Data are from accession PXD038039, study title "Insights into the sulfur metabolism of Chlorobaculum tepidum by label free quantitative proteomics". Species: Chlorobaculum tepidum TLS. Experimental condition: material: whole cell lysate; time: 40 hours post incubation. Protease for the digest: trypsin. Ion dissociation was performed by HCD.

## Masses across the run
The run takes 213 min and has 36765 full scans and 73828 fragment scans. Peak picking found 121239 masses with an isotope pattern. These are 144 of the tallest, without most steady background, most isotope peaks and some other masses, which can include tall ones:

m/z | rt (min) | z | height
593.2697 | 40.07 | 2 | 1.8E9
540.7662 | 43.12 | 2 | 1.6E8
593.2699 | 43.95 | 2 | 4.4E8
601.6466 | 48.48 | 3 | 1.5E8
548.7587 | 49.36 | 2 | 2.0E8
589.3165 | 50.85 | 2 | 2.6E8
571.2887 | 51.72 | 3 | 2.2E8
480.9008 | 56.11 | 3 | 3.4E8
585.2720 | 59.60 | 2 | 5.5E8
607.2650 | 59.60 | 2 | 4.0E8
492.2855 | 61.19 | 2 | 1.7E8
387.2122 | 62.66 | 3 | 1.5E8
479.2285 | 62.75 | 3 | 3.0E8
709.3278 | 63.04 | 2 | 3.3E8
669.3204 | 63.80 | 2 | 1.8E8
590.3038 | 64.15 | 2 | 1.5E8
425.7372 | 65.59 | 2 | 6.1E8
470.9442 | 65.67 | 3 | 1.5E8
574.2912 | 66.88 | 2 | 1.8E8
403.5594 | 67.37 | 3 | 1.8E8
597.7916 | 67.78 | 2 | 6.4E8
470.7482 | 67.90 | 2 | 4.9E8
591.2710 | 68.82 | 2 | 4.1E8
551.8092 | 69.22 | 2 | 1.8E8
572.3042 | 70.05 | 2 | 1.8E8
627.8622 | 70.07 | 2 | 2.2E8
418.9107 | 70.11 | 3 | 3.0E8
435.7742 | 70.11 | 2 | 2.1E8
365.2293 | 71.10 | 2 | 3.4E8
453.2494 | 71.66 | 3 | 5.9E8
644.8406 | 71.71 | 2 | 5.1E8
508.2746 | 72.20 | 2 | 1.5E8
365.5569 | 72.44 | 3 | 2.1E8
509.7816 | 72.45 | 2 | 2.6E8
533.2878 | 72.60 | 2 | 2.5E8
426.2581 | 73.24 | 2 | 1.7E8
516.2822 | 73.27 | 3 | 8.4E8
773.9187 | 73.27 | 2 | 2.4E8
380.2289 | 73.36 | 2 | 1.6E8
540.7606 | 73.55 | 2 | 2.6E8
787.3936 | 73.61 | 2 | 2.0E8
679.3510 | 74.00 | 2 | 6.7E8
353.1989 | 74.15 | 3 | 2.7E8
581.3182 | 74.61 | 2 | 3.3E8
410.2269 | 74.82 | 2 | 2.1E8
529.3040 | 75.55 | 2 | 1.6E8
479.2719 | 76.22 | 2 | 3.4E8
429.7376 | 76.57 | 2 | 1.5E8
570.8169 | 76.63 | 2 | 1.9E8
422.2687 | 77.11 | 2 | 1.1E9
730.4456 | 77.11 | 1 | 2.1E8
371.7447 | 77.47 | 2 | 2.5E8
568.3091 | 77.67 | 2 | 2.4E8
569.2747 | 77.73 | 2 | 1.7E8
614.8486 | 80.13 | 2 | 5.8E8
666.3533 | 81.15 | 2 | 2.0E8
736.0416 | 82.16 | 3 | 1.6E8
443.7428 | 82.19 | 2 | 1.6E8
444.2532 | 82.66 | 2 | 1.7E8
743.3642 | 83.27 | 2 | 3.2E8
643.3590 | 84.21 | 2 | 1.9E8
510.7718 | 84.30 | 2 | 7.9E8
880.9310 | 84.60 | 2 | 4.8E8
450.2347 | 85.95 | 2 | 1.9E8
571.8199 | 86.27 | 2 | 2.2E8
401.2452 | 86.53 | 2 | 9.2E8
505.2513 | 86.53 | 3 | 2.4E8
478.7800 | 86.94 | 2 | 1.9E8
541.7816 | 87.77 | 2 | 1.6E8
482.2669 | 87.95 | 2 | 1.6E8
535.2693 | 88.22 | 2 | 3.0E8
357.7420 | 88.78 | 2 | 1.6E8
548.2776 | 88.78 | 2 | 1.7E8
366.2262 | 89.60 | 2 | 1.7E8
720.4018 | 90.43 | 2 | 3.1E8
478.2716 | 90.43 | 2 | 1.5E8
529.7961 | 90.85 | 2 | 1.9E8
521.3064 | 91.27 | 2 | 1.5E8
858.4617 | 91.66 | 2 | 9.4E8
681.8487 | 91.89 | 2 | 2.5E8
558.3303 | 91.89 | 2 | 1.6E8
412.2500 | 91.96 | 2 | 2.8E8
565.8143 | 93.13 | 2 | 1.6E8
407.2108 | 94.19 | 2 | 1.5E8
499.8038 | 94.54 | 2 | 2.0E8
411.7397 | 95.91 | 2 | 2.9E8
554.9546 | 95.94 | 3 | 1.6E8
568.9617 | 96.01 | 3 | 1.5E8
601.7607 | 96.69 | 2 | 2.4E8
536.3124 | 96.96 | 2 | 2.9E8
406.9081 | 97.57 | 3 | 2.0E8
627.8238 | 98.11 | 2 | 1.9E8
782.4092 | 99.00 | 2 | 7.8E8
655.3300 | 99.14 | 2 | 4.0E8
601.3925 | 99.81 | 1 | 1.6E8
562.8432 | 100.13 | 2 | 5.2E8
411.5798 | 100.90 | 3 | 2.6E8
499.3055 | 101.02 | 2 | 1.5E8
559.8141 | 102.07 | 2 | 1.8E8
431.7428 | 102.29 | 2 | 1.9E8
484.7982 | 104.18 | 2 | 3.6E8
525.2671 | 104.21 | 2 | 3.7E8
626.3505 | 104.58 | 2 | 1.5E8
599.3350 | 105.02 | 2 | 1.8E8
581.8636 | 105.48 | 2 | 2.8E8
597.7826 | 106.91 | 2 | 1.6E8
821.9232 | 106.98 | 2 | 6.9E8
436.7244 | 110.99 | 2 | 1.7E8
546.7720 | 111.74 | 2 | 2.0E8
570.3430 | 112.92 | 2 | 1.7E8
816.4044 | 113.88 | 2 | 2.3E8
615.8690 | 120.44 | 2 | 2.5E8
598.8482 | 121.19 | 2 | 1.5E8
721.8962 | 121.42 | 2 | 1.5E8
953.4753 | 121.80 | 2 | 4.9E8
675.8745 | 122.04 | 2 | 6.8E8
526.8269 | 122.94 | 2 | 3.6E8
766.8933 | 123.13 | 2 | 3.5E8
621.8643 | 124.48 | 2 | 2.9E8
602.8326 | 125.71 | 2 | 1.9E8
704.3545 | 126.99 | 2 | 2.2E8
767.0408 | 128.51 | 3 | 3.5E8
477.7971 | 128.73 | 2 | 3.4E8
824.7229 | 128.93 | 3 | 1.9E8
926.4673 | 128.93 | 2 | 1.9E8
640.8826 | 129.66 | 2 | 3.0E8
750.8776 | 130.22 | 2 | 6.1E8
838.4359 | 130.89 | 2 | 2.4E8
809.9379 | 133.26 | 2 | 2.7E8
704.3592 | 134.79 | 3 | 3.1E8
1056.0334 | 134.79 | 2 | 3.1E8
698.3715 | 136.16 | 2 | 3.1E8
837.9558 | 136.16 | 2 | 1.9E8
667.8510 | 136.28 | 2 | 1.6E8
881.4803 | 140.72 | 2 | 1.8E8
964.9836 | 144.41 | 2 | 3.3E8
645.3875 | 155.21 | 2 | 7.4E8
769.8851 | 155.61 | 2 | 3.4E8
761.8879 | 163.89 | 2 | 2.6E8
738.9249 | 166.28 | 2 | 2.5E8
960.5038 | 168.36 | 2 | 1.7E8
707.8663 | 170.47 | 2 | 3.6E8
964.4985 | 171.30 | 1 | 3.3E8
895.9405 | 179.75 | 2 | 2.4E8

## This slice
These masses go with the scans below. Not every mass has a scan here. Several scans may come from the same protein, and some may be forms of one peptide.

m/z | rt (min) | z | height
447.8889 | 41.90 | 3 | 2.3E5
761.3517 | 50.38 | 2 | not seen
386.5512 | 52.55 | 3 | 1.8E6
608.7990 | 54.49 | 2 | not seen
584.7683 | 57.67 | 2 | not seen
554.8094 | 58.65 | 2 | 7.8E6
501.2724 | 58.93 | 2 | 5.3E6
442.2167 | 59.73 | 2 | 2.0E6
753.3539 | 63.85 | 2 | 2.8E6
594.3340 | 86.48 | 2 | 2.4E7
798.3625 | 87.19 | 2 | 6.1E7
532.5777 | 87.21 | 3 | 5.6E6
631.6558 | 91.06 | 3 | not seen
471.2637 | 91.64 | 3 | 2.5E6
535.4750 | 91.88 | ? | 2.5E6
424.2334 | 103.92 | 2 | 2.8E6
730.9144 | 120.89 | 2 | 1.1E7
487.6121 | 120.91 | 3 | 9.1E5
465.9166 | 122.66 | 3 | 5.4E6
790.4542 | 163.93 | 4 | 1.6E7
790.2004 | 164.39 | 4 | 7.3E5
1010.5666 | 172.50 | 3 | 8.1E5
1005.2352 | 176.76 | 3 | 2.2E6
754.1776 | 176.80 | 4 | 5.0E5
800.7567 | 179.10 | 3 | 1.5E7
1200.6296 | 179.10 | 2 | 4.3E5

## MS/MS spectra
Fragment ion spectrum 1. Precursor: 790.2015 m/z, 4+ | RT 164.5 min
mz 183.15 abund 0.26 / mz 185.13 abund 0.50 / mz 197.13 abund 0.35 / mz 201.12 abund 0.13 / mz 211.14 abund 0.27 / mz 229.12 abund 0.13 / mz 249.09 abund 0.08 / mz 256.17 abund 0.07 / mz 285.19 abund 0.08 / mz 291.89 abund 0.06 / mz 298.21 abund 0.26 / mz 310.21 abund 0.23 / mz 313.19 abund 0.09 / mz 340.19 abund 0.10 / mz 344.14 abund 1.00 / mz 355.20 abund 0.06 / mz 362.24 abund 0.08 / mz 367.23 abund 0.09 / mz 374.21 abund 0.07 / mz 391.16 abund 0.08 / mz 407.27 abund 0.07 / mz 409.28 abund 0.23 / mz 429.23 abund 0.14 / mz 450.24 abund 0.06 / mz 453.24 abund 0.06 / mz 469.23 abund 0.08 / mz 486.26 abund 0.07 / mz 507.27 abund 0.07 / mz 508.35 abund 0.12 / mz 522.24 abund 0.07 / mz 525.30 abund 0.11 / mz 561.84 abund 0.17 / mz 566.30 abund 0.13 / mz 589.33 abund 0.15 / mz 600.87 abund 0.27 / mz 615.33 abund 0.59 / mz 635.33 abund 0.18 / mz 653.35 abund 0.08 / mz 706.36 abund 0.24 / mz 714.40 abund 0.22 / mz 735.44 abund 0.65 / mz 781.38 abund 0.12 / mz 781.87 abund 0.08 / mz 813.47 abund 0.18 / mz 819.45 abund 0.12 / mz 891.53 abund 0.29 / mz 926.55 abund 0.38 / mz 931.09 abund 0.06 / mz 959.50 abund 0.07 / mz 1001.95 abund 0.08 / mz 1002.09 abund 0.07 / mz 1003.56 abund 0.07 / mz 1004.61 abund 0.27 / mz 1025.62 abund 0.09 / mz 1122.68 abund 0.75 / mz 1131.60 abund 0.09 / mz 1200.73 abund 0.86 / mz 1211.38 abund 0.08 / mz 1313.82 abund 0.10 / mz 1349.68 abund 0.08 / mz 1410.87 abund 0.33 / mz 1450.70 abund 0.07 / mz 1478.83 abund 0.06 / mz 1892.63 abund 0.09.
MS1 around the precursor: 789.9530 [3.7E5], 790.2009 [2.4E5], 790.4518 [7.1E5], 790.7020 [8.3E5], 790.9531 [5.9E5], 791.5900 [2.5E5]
Sequences that fit:
  AIIAGAGGAAHLPGVTAAM(ox)TPLPVIGVPIYSKK - 90%
Source protein: N5-carboxyaminoimidazole ribonucleotide mutase (purE, Q8KFF6)
Fragment annotation:
185.13	b2
298.21	b3
310.21	internal LPV
313.19	internal IAGA
355.20	internal PGVT
362.24	y3
367.23	internal LPGV
374.21	internal PIY
391.16	internal TAAM(ox)
407.27	internal PLPV
525.30	y4
589.33	internal PIYSK
600.87	y11++
735.44	y6
891.53	y8
1004.61	y9
1200.73	y11
1313.82	y12
1410.87	y13

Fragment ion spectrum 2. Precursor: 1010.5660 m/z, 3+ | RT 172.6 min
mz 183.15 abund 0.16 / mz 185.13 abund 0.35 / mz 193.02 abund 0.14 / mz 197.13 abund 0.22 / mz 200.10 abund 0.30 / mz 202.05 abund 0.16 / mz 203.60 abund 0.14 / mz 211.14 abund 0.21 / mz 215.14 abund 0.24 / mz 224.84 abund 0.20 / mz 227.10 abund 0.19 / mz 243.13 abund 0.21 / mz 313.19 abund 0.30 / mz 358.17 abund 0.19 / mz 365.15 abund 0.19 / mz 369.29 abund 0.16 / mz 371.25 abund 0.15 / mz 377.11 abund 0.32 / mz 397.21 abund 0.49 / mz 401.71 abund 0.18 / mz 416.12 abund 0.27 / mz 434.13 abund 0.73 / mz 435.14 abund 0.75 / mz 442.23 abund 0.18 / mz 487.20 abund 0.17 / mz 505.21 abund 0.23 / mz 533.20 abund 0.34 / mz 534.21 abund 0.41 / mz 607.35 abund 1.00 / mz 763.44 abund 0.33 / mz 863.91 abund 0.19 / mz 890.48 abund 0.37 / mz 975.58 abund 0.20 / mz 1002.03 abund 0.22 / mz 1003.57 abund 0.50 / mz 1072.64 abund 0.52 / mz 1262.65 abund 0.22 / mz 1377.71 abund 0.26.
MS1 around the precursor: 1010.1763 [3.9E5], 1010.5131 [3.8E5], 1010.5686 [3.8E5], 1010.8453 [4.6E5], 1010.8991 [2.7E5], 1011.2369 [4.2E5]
Compared with scan 1, this peptide measures about 128.10 Da lighter. Recurring here: that scan's b2. Shifted by that mass: that scan's y4 to 397.21 (y3 here), y6 to 607.35 (y5 here), y8 to 763.44 (y7 here), y11 to 1072.64 (y10 here).
Sequences that fit:
  AIIAGAGGAAHLPGVTAAM(ox)TPLPVIGVPIYSK - 90%
Source protein: N5-carboxyaminoimidazole ribonucleotide mutase (purE, Q8KFF6)
Fragment annotation:
185.13	b2
200.10	internal AGA
313.19	internal IAGA
397.21	y3
607.35	y5
763.44	y7
890.48	b11
975.58	y9
1003.57	b12
1072.64	y10

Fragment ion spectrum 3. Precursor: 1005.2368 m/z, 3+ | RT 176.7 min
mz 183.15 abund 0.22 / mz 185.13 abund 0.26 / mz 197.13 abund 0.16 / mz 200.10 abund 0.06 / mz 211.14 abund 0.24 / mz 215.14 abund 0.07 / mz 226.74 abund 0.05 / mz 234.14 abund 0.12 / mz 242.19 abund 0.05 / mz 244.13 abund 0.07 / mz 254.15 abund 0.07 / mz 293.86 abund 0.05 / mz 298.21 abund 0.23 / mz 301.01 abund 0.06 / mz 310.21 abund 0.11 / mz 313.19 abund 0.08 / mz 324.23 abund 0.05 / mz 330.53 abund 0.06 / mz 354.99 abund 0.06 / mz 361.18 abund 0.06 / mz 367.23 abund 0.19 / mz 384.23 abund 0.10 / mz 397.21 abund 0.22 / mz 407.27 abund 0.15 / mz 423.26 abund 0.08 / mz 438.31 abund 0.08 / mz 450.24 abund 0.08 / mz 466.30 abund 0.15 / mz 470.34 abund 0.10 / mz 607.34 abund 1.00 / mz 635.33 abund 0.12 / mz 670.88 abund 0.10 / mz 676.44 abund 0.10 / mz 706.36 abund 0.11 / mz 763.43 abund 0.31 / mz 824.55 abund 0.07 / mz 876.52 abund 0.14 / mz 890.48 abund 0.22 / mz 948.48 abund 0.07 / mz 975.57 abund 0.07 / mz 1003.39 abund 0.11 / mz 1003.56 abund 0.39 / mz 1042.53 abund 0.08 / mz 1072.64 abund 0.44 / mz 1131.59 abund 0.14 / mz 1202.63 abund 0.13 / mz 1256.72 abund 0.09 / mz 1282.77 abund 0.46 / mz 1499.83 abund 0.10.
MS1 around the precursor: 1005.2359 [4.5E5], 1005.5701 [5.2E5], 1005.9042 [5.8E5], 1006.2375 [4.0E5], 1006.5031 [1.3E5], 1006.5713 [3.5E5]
Against scan 2, this peptide measures about 15.99 Da lighter. Recurring here: that scan's b2, b11, b12, y3, y5, y7 and y10.
Sequences that fit:
  AIIAGAGGAAHLPGVTAAMTPLPVIGVPIYSK - 90%
Source protein: N5-carboxyaminoimidazole ribonucleotide mutase (purE, Q8KFF6)
Fragment annotation:
183.15	internal LP-CO
185.13	b2
197.13	internal PV
200.10	internal AGA
211.14	internal LP
234.14	y2
244.13	internal TAA
254.15	internal PGV
298.21	b3
310.21	internal LPV
313.19	internal IAGA
367.23	internal LPGV
397.21	y3
407.27	internal PLPV
466.30	internal PVIGV
607.34	y5
763.43	y7
876.52	y8
890.48	b11
975.57	a12
1003.56	b12
1072.64	y10
1256.72	b15
1282.77	y12
1499.83	b18

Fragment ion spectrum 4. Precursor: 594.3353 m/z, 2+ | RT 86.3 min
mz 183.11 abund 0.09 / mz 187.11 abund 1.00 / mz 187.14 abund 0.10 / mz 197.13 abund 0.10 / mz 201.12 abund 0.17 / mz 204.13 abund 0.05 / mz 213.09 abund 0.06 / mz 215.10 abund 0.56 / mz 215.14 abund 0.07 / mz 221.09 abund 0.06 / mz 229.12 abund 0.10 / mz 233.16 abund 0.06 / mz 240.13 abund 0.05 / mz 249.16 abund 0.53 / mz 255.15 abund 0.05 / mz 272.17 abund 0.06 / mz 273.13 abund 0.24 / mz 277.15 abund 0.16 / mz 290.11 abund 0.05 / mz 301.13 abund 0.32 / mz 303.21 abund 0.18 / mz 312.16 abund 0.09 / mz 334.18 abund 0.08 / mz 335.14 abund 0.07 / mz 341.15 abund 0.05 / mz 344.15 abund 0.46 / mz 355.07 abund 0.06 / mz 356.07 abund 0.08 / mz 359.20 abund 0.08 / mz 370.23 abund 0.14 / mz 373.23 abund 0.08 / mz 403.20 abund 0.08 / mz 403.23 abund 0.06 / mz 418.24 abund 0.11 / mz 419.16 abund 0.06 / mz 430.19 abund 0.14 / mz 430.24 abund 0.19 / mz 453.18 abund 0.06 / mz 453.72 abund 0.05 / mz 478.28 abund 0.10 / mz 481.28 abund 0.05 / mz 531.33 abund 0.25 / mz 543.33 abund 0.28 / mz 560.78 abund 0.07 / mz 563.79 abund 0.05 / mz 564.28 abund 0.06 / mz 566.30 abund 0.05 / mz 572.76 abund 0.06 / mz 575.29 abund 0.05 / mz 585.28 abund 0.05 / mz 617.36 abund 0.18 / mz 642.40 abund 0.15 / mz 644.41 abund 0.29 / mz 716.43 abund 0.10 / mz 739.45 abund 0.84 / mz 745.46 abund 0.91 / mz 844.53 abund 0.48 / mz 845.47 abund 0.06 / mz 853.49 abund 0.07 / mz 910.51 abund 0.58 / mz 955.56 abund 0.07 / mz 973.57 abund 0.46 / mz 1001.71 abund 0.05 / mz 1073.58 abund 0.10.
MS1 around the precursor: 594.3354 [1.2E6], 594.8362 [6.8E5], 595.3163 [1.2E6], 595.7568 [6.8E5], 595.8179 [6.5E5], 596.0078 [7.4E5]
Sequences that fit:
  DVEVTLIDRK - 99%
Source protein: NADH:ubiquinone reductase (non-electrogenic) (ndh, Q8KFF8)
Fragment annotation:
183.11	internal VT-H2O
187.11	a2
187.14	internal TL-CO
197.13	internal TL-H2O
201.12	internal VT
215.10	b2
215.14	internal TL
229.12	internal VE
303.21	y2
344.15	b3
373.23	y6++
418.24	y3
478.28	y8-H2O++
531.33	y4
644.41	y5
745.46	y6
844.53	y7
955.56	y8-H2O
973.57	y8
Likely also present: LYGNPVIASPR/2 at m/z 593.83, with y2 272.17, b2 277.15, b3 334.18, y3 359.20, y4 430.24, y5 543.33, y6 642.40, y7 739.45, y8 853.49, y9 910.51, y10 1073.58

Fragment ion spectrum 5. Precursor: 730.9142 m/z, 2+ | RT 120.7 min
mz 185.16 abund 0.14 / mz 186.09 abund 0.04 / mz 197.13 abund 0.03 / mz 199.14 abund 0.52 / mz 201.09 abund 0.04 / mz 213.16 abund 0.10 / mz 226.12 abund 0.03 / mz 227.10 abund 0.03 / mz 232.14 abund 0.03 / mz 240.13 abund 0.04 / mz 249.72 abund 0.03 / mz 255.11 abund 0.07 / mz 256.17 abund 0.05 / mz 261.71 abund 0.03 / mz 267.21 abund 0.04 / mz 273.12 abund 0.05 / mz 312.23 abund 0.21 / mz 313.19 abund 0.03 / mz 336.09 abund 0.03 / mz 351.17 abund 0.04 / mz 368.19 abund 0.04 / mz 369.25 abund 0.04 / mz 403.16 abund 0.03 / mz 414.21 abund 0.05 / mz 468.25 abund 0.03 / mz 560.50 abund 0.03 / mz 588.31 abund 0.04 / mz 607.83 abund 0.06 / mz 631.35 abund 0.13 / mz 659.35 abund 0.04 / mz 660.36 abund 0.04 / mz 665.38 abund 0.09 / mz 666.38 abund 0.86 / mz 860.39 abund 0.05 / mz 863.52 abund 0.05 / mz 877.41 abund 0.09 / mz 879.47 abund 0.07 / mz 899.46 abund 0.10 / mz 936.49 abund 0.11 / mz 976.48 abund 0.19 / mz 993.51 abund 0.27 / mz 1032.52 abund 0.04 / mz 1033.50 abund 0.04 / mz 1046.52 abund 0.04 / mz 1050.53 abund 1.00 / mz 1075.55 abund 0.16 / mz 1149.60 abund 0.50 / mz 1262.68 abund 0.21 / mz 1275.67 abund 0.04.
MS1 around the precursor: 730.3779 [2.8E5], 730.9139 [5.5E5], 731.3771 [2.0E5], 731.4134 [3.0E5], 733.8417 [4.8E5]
Sequences that fit:
  VVIVGGGFTGLNTAR - 99%
Source protein: NADH:ubiquinone reductase (non-electrogenic) (ndh, Q8KFF8)
Fragment annotation:
185.16	internal VI-CO
199.14	b2
213.16	internal VI
312.23	b3
369.25	internal VIVG
631.35	y6
879.47	y8
936.49	y9
976.48	y10-NH3
993.51	y10
1032.52	y11-H2O
1033.50	y11-NH3
1050.53	y11
1149.60	y12
1262.68	y13

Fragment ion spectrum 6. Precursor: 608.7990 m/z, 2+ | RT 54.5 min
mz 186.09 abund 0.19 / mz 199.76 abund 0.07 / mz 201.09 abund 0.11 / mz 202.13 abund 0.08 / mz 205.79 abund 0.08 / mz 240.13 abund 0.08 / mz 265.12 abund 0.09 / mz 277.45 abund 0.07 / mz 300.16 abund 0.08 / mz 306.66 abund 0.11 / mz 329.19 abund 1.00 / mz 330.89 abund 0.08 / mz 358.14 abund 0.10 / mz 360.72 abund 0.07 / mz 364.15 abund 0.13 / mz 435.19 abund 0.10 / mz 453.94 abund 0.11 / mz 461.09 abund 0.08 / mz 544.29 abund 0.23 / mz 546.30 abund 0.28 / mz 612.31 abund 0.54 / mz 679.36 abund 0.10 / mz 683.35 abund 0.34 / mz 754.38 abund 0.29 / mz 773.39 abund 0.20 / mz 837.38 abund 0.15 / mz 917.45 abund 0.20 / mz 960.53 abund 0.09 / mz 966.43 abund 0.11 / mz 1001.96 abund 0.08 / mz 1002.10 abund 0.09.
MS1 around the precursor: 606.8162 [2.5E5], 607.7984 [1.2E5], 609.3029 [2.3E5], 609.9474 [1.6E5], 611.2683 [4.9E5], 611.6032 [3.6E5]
Sequences that fit:
  VAEYAAPADPGR - 99%
Source protein: CRISPR-associated helicase Cas3 (CT1971, Q8KB27)
Fragment annotation:
201.09	internal AE
240.13	internal AAP
300.16	b3
306.66	y6++
329.19	y3
364.15	internal AEY
435.19	internal AEYA
612.31	y6
683.35	y7
754.38	y8
773.39	b8
917.45	y9

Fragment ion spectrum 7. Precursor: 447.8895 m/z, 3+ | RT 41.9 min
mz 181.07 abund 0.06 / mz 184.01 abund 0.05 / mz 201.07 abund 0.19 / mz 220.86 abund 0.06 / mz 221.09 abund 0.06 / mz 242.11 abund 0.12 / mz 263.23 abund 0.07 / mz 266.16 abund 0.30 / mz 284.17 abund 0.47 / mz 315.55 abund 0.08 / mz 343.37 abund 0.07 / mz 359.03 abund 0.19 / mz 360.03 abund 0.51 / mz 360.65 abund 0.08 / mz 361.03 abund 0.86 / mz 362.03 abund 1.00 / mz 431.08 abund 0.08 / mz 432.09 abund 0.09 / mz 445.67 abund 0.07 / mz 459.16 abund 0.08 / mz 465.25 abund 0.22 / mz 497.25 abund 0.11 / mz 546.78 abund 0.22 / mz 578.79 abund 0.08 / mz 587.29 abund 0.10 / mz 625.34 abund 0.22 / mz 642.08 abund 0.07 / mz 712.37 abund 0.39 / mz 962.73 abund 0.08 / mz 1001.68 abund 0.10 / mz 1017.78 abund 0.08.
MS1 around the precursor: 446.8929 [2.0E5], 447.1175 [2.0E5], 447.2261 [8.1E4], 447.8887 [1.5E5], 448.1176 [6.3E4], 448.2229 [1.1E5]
Sequences that fit: no peptide assigned

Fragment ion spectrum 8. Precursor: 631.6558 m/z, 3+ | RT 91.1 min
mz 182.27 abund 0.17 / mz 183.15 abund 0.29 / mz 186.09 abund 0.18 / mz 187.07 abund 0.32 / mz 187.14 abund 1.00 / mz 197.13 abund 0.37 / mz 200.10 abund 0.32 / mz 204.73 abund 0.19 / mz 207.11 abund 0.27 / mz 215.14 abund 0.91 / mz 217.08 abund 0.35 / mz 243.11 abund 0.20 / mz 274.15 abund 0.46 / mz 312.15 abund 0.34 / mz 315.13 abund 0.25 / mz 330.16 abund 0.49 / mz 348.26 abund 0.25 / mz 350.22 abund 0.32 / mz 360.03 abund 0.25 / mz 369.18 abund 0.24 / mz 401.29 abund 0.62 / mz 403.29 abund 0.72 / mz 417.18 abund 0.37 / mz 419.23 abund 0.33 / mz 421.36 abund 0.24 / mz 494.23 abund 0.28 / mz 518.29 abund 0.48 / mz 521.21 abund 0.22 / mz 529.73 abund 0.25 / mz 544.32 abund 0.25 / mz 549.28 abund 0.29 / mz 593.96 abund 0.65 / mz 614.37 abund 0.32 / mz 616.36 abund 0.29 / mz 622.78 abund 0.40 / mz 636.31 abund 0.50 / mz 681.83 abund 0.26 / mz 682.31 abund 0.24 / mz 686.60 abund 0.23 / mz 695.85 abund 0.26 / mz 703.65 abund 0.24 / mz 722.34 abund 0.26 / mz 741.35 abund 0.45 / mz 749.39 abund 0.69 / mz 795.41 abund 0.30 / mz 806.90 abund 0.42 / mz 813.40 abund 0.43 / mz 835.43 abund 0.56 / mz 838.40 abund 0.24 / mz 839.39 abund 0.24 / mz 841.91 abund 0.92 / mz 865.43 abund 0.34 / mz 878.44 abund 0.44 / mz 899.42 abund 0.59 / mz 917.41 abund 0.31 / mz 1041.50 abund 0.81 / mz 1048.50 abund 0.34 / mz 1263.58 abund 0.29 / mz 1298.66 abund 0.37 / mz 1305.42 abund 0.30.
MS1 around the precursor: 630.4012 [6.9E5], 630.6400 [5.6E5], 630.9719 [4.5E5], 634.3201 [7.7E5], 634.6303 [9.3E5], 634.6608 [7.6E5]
Sequences that fit:
  LPGGGAAAEKYELSYNPR - 90%
Source protein: CRISPR-associated helicase Cas3 (CT1971, Q8KB27)
Fragment annotation:
183.15	a2
186.09	internal GGA
200.10	internal GAA
243.11	internal GGGA
312.15	internal ELS-H2O
330.16	internal ELS
549.28	y4
593.96	y17+++
636.31	y5
749.39	y6
813.40	y15++
835.43	b10-NH3
841.91	y16++
878.44	y7
1041.50	y8

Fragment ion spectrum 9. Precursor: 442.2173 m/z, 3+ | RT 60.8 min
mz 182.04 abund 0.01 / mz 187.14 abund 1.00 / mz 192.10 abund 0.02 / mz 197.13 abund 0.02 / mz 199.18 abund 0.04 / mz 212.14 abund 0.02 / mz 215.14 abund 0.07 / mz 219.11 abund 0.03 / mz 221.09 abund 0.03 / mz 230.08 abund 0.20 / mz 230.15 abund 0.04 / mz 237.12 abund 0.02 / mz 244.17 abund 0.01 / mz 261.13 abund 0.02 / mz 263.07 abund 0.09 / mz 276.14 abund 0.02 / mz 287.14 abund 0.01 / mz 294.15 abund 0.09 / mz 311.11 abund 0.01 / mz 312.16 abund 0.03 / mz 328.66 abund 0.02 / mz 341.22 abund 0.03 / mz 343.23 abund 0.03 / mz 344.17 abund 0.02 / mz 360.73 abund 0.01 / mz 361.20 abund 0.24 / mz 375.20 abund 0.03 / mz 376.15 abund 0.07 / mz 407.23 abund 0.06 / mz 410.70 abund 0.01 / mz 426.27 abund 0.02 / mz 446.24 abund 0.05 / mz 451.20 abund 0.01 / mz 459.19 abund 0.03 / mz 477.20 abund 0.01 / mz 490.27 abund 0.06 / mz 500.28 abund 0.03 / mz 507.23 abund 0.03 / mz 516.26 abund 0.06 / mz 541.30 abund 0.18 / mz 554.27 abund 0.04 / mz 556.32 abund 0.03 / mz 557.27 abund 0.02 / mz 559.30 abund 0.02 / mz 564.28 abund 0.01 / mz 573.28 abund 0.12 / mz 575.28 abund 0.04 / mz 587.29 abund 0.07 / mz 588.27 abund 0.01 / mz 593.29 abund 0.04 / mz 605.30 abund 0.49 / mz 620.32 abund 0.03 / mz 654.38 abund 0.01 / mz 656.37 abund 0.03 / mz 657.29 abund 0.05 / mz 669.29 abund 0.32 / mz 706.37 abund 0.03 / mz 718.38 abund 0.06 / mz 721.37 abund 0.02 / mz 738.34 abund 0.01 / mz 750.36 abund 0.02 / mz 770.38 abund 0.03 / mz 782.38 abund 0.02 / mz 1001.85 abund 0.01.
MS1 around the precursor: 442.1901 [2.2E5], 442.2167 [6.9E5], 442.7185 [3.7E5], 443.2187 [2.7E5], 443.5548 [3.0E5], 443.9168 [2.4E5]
Sequences that fit:
  RVMEAYEAAER - 90%
Source protein: NADH:ubiquinone reductase (non-electrogenic) (ndh, Q8KFF8)
Fragment annotation:
294.15	b5++
375.20	y3
446.24	y4
516.26	b4
557.27	y5-H2O
559.30	a5
575.28	y5
587.29	b5
738.34	y6
750.36	b6
Likely also present: TIDM(ox)LM(ox)K/2 at m/z 442.22, with b2 215.14, y3 407.23, b4 477.20, y4 554.27, y5 669.29, y6 782.38

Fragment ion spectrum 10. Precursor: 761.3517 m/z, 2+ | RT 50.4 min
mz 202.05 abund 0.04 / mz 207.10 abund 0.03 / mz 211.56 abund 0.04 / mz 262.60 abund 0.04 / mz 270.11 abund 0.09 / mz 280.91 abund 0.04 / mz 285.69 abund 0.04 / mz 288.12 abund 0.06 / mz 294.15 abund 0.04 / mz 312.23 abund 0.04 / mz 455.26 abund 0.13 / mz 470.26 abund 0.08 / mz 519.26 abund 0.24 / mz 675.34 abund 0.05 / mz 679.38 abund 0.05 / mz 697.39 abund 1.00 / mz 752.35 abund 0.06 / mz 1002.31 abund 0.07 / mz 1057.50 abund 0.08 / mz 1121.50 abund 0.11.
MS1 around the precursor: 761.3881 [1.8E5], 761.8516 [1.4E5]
Sequences that fit:
  ASEIGQNM(ox)GVQTDR - 90%
Source protein: NADH:ubiquinone reductase (non-electrogenic) (ndh, Q8KFF8)
Fragment annotation:
270.11	b3-H2O
288.12	b3
519.26	y4
675.34	y6
752.35	prec-H2O++
1057.50	y10-CH4SO
1121.50	y10

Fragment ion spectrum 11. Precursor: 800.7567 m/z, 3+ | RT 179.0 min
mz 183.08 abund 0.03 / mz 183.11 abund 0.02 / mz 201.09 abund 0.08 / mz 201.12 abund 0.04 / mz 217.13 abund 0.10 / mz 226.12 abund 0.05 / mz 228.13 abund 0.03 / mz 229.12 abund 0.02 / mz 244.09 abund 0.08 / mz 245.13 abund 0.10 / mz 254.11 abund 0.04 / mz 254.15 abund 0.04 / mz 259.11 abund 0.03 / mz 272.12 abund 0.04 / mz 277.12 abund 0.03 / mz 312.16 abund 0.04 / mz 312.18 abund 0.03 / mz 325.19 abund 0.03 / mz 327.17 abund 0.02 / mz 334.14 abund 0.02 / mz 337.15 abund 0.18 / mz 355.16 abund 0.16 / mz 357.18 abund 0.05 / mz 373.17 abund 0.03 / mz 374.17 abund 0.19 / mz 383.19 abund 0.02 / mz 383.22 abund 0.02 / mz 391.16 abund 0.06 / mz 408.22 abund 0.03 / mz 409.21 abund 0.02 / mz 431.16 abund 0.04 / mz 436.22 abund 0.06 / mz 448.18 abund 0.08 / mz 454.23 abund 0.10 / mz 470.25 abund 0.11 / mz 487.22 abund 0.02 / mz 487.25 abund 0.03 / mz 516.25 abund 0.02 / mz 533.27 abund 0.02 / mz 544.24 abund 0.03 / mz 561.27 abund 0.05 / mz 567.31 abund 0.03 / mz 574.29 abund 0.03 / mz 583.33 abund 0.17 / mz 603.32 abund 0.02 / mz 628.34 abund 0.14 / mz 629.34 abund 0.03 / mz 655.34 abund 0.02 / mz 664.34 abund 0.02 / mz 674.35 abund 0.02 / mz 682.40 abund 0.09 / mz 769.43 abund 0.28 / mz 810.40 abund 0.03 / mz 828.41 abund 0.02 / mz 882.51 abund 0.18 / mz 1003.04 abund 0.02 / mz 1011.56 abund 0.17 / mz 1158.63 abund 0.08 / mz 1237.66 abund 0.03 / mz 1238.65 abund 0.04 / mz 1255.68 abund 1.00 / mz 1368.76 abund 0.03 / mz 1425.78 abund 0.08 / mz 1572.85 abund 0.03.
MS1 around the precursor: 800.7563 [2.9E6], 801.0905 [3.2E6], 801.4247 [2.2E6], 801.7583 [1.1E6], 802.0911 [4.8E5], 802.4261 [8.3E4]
Sequences that fit:
  EAATVLNEFGIPFEISVISAHR - 99%
Source protein: N5-carboxyaminoimidazole ribonucleotide mutase (purE, Q8KFF6)
Fragment annotation:
183.08	b2-H2O
183.11	internal TV-H2O
201.09	b2
201.12	internal TV
217.13	internal PF-CO
228.13	internal LN
244.09	internal NE
245.13	internal PF
254.11	b3-H2O
259.11	internal EF-H2O
272.12	b3
277.12	internal EF
312.18	y2
334.14	internal EFG
355.16	b4-H2O
357.18	internal LNE
373.17	b4
374.17	internal PFE
383.22	y3
391.16	internal NEF
448.18	internal NEFG
454.23	b5-H2O
470.25	y4
487.25	internal IPFE
567.31	b6-H2O
574.29	internal PFEIS
583.33	y5
628.34	y11++
682.40	y6
769.43	y7
810.40	b8-H2O
828.41	b8
882.51	y8
1011.56	y9
1158.63	y10
1237.66	y11-H2O
1238.65	y11-NH3
1255.68	y11
1368.76	y12
1425.78	y13
1572.85	y14

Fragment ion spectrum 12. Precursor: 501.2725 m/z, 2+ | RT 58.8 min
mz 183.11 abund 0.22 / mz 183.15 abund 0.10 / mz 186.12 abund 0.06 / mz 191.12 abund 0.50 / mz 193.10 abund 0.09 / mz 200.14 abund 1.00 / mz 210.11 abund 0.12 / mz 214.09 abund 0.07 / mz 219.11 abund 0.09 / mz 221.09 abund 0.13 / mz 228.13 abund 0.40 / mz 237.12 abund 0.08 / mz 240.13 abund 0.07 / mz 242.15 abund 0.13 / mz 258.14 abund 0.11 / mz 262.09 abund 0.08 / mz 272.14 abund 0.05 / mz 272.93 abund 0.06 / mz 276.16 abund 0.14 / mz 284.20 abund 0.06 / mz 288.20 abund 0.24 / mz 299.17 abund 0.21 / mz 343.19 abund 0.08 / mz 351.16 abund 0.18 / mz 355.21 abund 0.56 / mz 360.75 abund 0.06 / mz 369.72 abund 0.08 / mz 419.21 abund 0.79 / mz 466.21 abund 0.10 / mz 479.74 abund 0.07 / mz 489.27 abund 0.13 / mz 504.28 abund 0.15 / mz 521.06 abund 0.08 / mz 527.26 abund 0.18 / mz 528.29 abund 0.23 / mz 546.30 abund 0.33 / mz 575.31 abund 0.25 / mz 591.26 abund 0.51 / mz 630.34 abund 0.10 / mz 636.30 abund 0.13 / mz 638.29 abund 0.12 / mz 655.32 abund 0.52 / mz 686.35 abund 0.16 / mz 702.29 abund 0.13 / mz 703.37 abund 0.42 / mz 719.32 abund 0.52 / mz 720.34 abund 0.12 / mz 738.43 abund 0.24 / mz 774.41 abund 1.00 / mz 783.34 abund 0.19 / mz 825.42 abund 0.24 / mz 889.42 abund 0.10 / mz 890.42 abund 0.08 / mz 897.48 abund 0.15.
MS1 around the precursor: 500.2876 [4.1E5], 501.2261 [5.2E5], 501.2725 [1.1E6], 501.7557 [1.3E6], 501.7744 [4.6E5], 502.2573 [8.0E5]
Sequences that fit:
  NLAQASEIR - 99%
Source protein: NADH:ubiquinone reductase (non-electrogenic) (ndh, Q8KFF8)
Fragment annotation:
200.14	a2
228.13	b2
288.20	y2
299.17	b3
343.19	y6-H2O++
504.28	y4
575.31	y5
686.35	y6-NH3
703.37	y6
774.41	y7
Likely also present: LGIQGDPM(ox)R/2 at m/z 501.75, with b3 284.20, y3 419.21, y5 591.26, y8 889.42

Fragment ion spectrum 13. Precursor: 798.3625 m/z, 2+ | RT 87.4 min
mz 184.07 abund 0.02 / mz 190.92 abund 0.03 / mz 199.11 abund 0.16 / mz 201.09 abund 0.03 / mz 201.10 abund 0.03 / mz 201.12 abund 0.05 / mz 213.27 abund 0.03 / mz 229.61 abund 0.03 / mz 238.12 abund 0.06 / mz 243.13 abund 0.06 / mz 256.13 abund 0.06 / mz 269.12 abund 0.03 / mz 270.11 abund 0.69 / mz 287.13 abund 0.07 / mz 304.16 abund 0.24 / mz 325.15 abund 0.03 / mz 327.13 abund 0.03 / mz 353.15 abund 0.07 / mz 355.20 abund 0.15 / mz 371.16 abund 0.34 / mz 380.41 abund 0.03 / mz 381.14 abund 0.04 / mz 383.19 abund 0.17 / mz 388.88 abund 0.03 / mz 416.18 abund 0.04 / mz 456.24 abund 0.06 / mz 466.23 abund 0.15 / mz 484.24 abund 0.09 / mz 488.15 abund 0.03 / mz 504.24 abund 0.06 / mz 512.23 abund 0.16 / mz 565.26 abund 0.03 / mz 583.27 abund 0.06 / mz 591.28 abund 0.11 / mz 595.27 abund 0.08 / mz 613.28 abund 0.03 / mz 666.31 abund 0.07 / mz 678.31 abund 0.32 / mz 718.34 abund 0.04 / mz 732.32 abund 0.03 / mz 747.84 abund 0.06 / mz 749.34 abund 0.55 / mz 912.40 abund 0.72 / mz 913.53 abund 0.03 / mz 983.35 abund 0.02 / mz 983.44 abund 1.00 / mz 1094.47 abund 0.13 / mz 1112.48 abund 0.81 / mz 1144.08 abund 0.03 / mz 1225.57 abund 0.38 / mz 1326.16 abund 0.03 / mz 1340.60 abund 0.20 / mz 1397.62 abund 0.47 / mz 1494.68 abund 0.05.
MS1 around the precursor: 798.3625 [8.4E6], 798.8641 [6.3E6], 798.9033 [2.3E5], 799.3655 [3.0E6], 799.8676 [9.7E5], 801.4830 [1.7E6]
Sequences that fit:
  TPGDLEAYASSAEER - 99%
Source protein: N5-carboxyaminoimidazole ribonucleotide mutase (purE, Q8KFF6)
Fragment annotation:
199.11	b2
201.09	internal EA
238.12	b3-H2O
243.13	internal LE
256.13	b3
270.11	internal PGD
287.13	y2-NH3
304.16	y2
353.15	b4-H2O
371.16	b4
383.19	internal PGDL
416.18	y3-NH3
456.24	a5
466.23	b5-H2O
484.24	b5
504.24	y4
512.23	internal PGDLE
583.27	internal PGDLEA
591.28	y5
595.27	b6-H2O
613.28	b6
666.31	b7-H2O
678.31	y6
732.32	y7-NH3
747.84	y14++
749.34	y7
912.40	y8
983.44	y9
1094.47	y10-H2O
1112.48	y10
1225.57	y11
1340.60	y12
1397.62	y13
1494.68	y14

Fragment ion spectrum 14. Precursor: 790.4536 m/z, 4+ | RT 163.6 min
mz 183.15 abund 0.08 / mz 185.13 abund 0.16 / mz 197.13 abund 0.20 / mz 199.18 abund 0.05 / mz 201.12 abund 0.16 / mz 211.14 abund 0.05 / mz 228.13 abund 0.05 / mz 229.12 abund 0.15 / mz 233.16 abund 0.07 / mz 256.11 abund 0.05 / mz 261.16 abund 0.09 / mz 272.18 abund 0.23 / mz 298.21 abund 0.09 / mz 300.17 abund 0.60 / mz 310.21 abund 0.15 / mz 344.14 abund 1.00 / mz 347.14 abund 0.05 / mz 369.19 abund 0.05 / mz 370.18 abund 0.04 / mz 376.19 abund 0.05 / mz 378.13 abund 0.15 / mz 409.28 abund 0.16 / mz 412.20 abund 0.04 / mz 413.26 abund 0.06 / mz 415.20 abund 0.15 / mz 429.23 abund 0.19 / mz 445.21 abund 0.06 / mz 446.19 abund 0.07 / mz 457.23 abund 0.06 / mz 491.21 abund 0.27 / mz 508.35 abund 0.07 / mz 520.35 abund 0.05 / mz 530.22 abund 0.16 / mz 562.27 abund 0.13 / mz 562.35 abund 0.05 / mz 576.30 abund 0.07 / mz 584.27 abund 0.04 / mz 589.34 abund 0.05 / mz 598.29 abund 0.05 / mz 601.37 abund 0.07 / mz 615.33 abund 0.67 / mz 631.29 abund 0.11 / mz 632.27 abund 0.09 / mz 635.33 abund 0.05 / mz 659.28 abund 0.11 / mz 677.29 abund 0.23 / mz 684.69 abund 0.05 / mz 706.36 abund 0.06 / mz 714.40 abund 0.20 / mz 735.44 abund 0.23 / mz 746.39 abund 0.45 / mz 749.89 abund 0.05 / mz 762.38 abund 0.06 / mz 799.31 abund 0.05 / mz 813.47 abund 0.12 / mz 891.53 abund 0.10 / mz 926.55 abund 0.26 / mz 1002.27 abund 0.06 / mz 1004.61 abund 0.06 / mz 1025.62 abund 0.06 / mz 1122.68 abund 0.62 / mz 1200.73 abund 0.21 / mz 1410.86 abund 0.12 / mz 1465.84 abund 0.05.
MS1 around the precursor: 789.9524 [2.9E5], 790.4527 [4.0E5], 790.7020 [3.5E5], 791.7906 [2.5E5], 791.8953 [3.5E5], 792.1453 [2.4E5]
Sequences that fit:
  AIIAGAGGAAHLPGVTAAM(ox)TPLPVIGVPIYSKK selected as M+1 - 50%
  AIIAGAGGAAHLP(ox)GVTAAMTPLPVIGVPIYSKK selected as M+1 - 5%
Source protein: N5-carboxyaminoimidazole ribonucleotide mutase (purE, Q8KFF6), if the peptide is right
Fragment annotation, taking the likeliest candidate:
185.13	b2
298.21	b3
735.44	y6
891.53	y8
1004.61	y9
1200.73	y11
1410.86	y13

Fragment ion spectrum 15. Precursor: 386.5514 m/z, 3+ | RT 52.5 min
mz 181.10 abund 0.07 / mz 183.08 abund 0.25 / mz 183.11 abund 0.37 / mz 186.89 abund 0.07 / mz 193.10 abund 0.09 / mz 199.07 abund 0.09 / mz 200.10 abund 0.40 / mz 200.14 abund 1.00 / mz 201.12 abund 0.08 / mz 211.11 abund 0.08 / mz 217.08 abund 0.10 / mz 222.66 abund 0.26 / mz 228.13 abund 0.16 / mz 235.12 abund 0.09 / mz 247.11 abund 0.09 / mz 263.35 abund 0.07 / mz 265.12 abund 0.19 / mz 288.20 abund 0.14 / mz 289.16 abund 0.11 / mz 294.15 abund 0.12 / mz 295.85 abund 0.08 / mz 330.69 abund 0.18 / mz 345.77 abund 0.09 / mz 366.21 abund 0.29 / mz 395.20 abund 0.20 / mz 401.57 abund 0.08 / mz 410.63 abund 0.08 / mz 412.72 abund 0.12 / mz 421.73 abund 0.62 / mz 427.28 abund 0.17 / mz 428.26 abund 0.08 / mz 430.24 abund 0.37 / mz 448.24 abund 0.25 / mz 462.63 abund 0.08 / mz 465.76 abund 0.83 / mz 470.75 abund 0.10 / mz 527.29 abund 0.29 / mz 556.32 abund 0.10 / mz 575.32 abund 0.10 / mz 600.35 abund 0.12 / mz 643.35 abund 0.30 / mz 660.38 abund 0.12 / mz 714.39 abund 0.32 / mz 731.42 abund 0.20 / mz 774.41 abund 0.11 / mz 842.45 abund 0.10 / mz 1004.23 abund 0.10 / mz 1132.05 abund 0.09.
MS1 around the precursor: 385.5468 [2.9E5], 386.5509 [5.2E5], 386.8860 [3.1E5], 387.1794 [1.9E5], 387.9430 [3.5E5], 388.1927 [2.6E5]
Relative to scan 12, this peptide measures about 156.10 Da heavier. The peaks in common include that scan's b2. Shifted by that mass: that scan's y4 to 660.38 (y5 here), y5 to 731.42 (y6 here).
Sequences that fit:
  NLAQASEIRR - 99%
Source protein: NADH:ubiquinone reductase (non-electrogenic) (ndh, Q8KFF8)
Fragment annotation:
199.07	internal SE-H2O
200.10	internal AQ
200.14	a2
211.11	b2-NH3
217.08	internal SE
222.66	y3++
228.13	b2
330.69	y5++
366.21	y6++
421.73	y7-NH3++
427.28	y3-NH3
430.24	y7++
465.76	y8++
556.32	y4-NH3
643.35	y5-NH3
660.38	y5
714.39	y6-NH3
731.42	y6
842.45	y7-NH3

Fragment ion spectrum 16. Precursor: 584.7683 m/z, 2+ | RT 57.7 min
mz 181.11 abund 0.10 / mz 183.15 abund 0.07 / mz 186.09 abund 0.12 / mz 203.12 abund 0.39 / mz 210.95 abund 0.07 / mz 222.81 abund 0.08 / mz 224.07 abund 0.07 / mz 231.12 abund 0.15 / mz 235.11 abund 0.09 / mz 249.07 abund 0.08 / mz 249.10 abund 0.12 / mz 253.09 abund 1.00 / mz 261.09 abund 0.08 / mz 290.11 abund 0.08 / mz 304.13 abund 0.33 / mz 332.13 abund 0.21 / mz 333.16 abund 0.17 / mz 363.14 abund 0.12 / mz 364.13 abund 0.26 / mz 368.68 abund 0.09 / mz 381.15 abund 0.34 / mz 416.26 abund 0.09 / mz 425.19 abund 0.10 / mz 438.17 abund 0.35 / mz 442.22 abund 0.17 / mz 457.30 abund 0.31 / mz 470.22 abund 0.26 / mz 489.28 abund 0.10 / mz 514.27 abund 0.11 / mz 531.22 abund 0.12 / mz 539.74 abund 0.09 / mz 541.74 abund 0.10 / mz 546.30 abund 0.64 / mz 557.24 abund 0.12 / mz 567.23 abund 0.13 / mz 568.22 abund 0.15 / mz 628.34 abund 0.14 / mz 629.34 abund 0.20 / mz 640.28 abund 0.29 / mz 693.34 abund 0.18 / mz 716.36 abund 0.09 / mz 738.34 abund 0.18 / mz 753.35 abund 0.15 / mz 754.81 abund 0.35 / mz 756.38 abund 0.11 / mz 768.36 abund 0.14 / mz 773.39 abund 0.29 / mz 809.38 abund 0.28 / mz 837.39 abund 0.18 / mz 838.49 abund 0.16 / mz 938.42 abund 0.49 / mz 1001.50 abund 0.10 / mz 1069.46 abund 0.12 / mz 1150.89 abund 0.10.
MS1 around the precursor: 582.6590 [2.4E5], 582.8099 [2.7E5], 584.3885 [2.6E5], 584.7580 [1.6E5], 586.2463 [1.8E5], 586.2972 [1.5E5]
Sequences that fit:
  VMEAYEAAER - 90%
Source protein: NADH:ubiquinone reductase (non-electrogenic) (ndh, Q8KFF8)
Fragment annotation:
203.12	a2
231.12	b2
738.34	y6
809.38	y7
938.42	y8
1069.46	y9

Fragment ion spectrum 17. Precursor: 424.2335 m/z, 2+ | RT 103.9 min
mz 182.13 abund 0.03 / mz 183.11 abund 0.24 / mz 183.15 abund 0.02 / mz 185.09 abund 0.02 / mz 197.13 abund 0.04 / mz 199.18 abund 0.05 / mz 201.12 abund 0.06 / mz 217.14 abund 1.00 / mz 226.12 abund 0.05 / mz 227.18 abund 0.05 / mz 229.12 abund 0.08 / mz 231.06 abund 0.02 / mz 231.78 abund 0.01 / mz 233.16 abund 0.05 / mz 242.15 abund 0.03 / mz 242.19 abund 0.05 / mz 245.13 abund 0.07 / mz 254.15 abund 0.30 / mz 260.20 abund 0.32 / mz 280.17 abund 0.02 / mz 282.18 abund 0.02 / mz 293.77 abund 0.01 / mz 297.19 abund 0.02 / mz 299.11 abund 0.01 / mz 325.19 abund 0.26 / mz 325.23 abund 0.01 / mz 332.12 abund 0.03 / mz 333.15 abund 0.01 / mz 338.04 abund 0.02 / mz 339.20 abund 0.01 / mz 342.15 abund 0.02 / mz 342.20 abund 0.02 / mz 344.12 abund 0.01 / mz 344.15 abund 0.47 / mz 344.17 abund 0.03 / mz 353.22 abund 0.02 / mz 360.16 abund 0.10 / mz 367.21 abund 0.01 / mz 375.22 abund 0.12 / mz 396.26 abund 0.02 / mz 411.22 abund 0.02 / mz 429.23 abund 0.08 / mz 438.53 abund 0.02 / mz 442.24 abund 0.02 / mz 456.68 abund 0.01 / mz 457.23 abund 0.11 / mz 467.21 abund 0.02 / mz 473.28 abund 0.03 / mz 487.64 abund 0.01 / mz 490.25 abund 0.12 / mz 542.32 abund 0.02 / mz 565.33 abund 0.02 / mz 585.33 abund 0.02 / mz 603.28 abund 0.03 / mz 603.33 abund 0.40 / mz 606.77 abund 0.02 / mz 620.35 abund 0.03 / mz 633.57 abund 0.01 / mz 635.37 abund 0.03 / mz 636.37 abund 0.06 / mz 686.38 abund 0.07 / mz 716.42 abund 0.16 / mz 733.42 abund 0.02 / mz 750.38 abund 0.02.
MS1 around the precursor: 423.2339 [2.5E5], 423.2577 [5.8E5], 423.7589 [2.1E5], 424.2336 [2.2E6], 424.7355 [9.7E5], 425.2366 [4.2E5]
Sequences that fit:
  MILDDLK - 99%
Source protein: NADH:ubiquinone reductase (non-electrogenic) (ndh, Q8KFF8)
Fragment annotation:
199.18	internal IL-CO
201.12	internal LD-CO
217.14	a2
227.18	internal IL
229.12	internal LD
231.06	internal DD
242.19	y2-H2O
245.13	b2
260.20	y2
342.20	internal ILD
344.15	internal LDD
375.22	y3
457.23	internal ILDD
490.25	y4
585.33	y5-H2O
603.33	y5
716.42	y6

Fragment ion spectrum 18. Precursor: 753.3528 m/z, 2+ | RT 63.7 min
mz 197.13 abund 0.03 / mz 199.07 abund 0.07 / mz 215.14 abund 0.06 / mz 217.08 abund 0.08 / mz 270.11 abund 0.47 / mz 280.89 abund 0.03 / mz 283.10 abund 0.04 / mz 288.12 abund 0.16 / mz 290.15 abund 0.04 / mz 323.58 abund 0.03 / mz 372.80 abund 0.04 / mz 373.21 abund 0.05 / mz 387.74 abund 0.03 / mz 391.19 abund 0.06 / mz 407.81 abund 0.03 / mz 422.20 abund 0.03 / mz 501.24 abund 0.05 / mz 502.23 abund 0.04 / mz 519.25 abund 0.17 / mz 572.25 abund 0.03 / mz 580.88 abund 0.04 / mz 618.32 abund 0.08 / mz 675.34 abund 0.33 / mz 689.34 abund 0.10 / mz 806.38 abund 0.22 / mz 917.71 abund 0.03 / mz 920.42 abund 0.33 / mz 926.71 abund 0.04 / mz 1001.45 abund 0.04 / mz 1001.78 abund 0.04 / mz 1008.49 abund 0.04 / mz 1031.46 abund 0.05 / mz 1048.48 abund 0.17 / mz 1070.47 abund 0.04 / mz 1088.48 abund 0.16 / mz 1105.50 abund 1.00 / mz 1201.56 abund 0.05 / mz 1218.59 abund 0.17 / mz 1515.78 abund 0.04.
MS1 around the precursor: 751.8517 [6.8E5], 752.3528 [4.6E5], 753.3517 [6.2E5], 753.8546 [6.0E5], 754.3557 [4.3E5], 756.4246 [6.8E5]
Against scan 10, this peptide measures about 16.00 Da lighter. The peaks in common include scan 10's b3, y4 and y6. Moved by the same mass: scan 10's y10 to 1105.50.
Sequences that fit:
  ASEIGQNMGVQTDR - 99%
Source protein: NADH:ubiquinone reductase (non-electrogenic) (ndh, Q8KFF8)
Fragment annotation:
199.07	internal SE-H2O
217.08	internal SE
270.11	b3-H2O
288.12	b3
290.15	y2
391.19	y3
501.24	y4-H2O
502.23	y4-NH3
519.25	y4
618.32	y5
675.34	y6
806.38	y7
920.42	y8
1031.46	y9-NH3
1048.48	y9
1088.48	y10-NH3
1105.50	y10
1201.56	y11-NH3
1218.59	y11

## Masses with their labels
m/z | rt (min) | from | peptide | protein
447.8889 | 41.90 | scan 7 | unassigned | -
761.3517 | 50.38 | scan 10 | ASEIGQNM(ox)GVQTDR | ndh
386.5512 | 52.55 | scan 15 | NLAQASEIRR | ndh
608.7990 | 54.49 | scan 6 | VAEYAAPADPGR | CRISPR-associated helicase Cas3 (Q8KB27)
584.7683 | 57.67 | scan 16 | VMEAYEAAER | ndh
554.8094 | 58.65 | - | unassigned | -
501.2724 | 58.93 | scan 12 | NLAQASEIR | ndh
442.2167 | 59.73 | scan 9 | RVMEAYEAAER | ndh
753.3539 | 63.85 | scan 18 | ASEIGQNMGVQTDR | ndh
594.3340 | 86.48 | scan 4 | DVEVTLIDRK | ndh
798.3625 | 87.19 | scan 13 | TPGDLEAYASSAEER | purE
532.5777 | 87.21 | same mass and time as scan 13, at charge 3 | TPGDLEAYASSAEER | purE
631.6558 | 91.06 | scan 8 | LPGGGAAAEKYELSYNPR | CRISPR-associated helicase Cas3 (Q8KB27)
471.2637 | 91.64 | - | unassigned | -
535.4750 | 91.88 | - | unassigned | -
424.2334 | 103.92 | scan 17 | MILDDLK | ndh
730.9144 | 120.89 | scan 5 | VVIVGGGFTGLNTAR | ndh
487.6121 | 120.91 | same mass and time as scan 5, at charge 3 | VVIVGGGFTGLNTAR | ndh
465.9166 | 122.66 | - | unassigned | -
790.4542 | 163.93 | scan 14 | AIIAGAGGAAHLPGVTAAM(ox)TPLPVIGVPIYSKK selected as M+1 (uncertain) | purE, if the peptide is right
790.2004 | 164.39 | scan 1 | AIIAGAGGAAHLPGVTAAM(ox)TPLPVIGVPIYSKK | purE
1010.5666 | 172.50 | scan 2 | AIIAGAGGAAHLPGVTAAM(ox)TPLPVIGVPIYSK | purE
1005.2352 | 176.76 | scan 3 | AIIAGAGGAAHLPGVTAAMTPLPVIGVPIYSK | purE
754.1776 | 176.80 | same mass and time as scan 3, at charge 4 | AIIAGAGGAAHLPGVTAAMTPLPVIGVPIYSK | purE
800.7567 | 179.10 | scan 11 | EAATVLNEFGIPFEISVISAHR | purE
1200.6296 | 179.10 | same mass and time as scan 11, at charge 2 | EAATVLNEFGIPFEISVISAHR | purE

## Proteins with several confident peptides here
- Scans 1, 2, 3, 11 and 13: 4 peptides of N5-carboxyaminoimidazole ribonucleotide mutase (purE, Q8KFF6). These scans cover residues 28-64 and 68-100 of its 175 residues. Scan 14 may belong here too.
- Scans 4, 5, 9, 10, 12, 15, 16, 17 and 18: 8 peptides of NADH:ubiquinone reductase (non-electrogenic) (ndh, Q8KFF8). These scans cover residues 5-19, 26-35, 125-145, 262-275 and 327-333 of its 430 residues.
- Scans 6 and 8: 2 peptides of CRISPR-associated helicase Cas3 (CT1971, Q8KB27). These scans cover residues 790-801 and 836-853 of its 861 residues.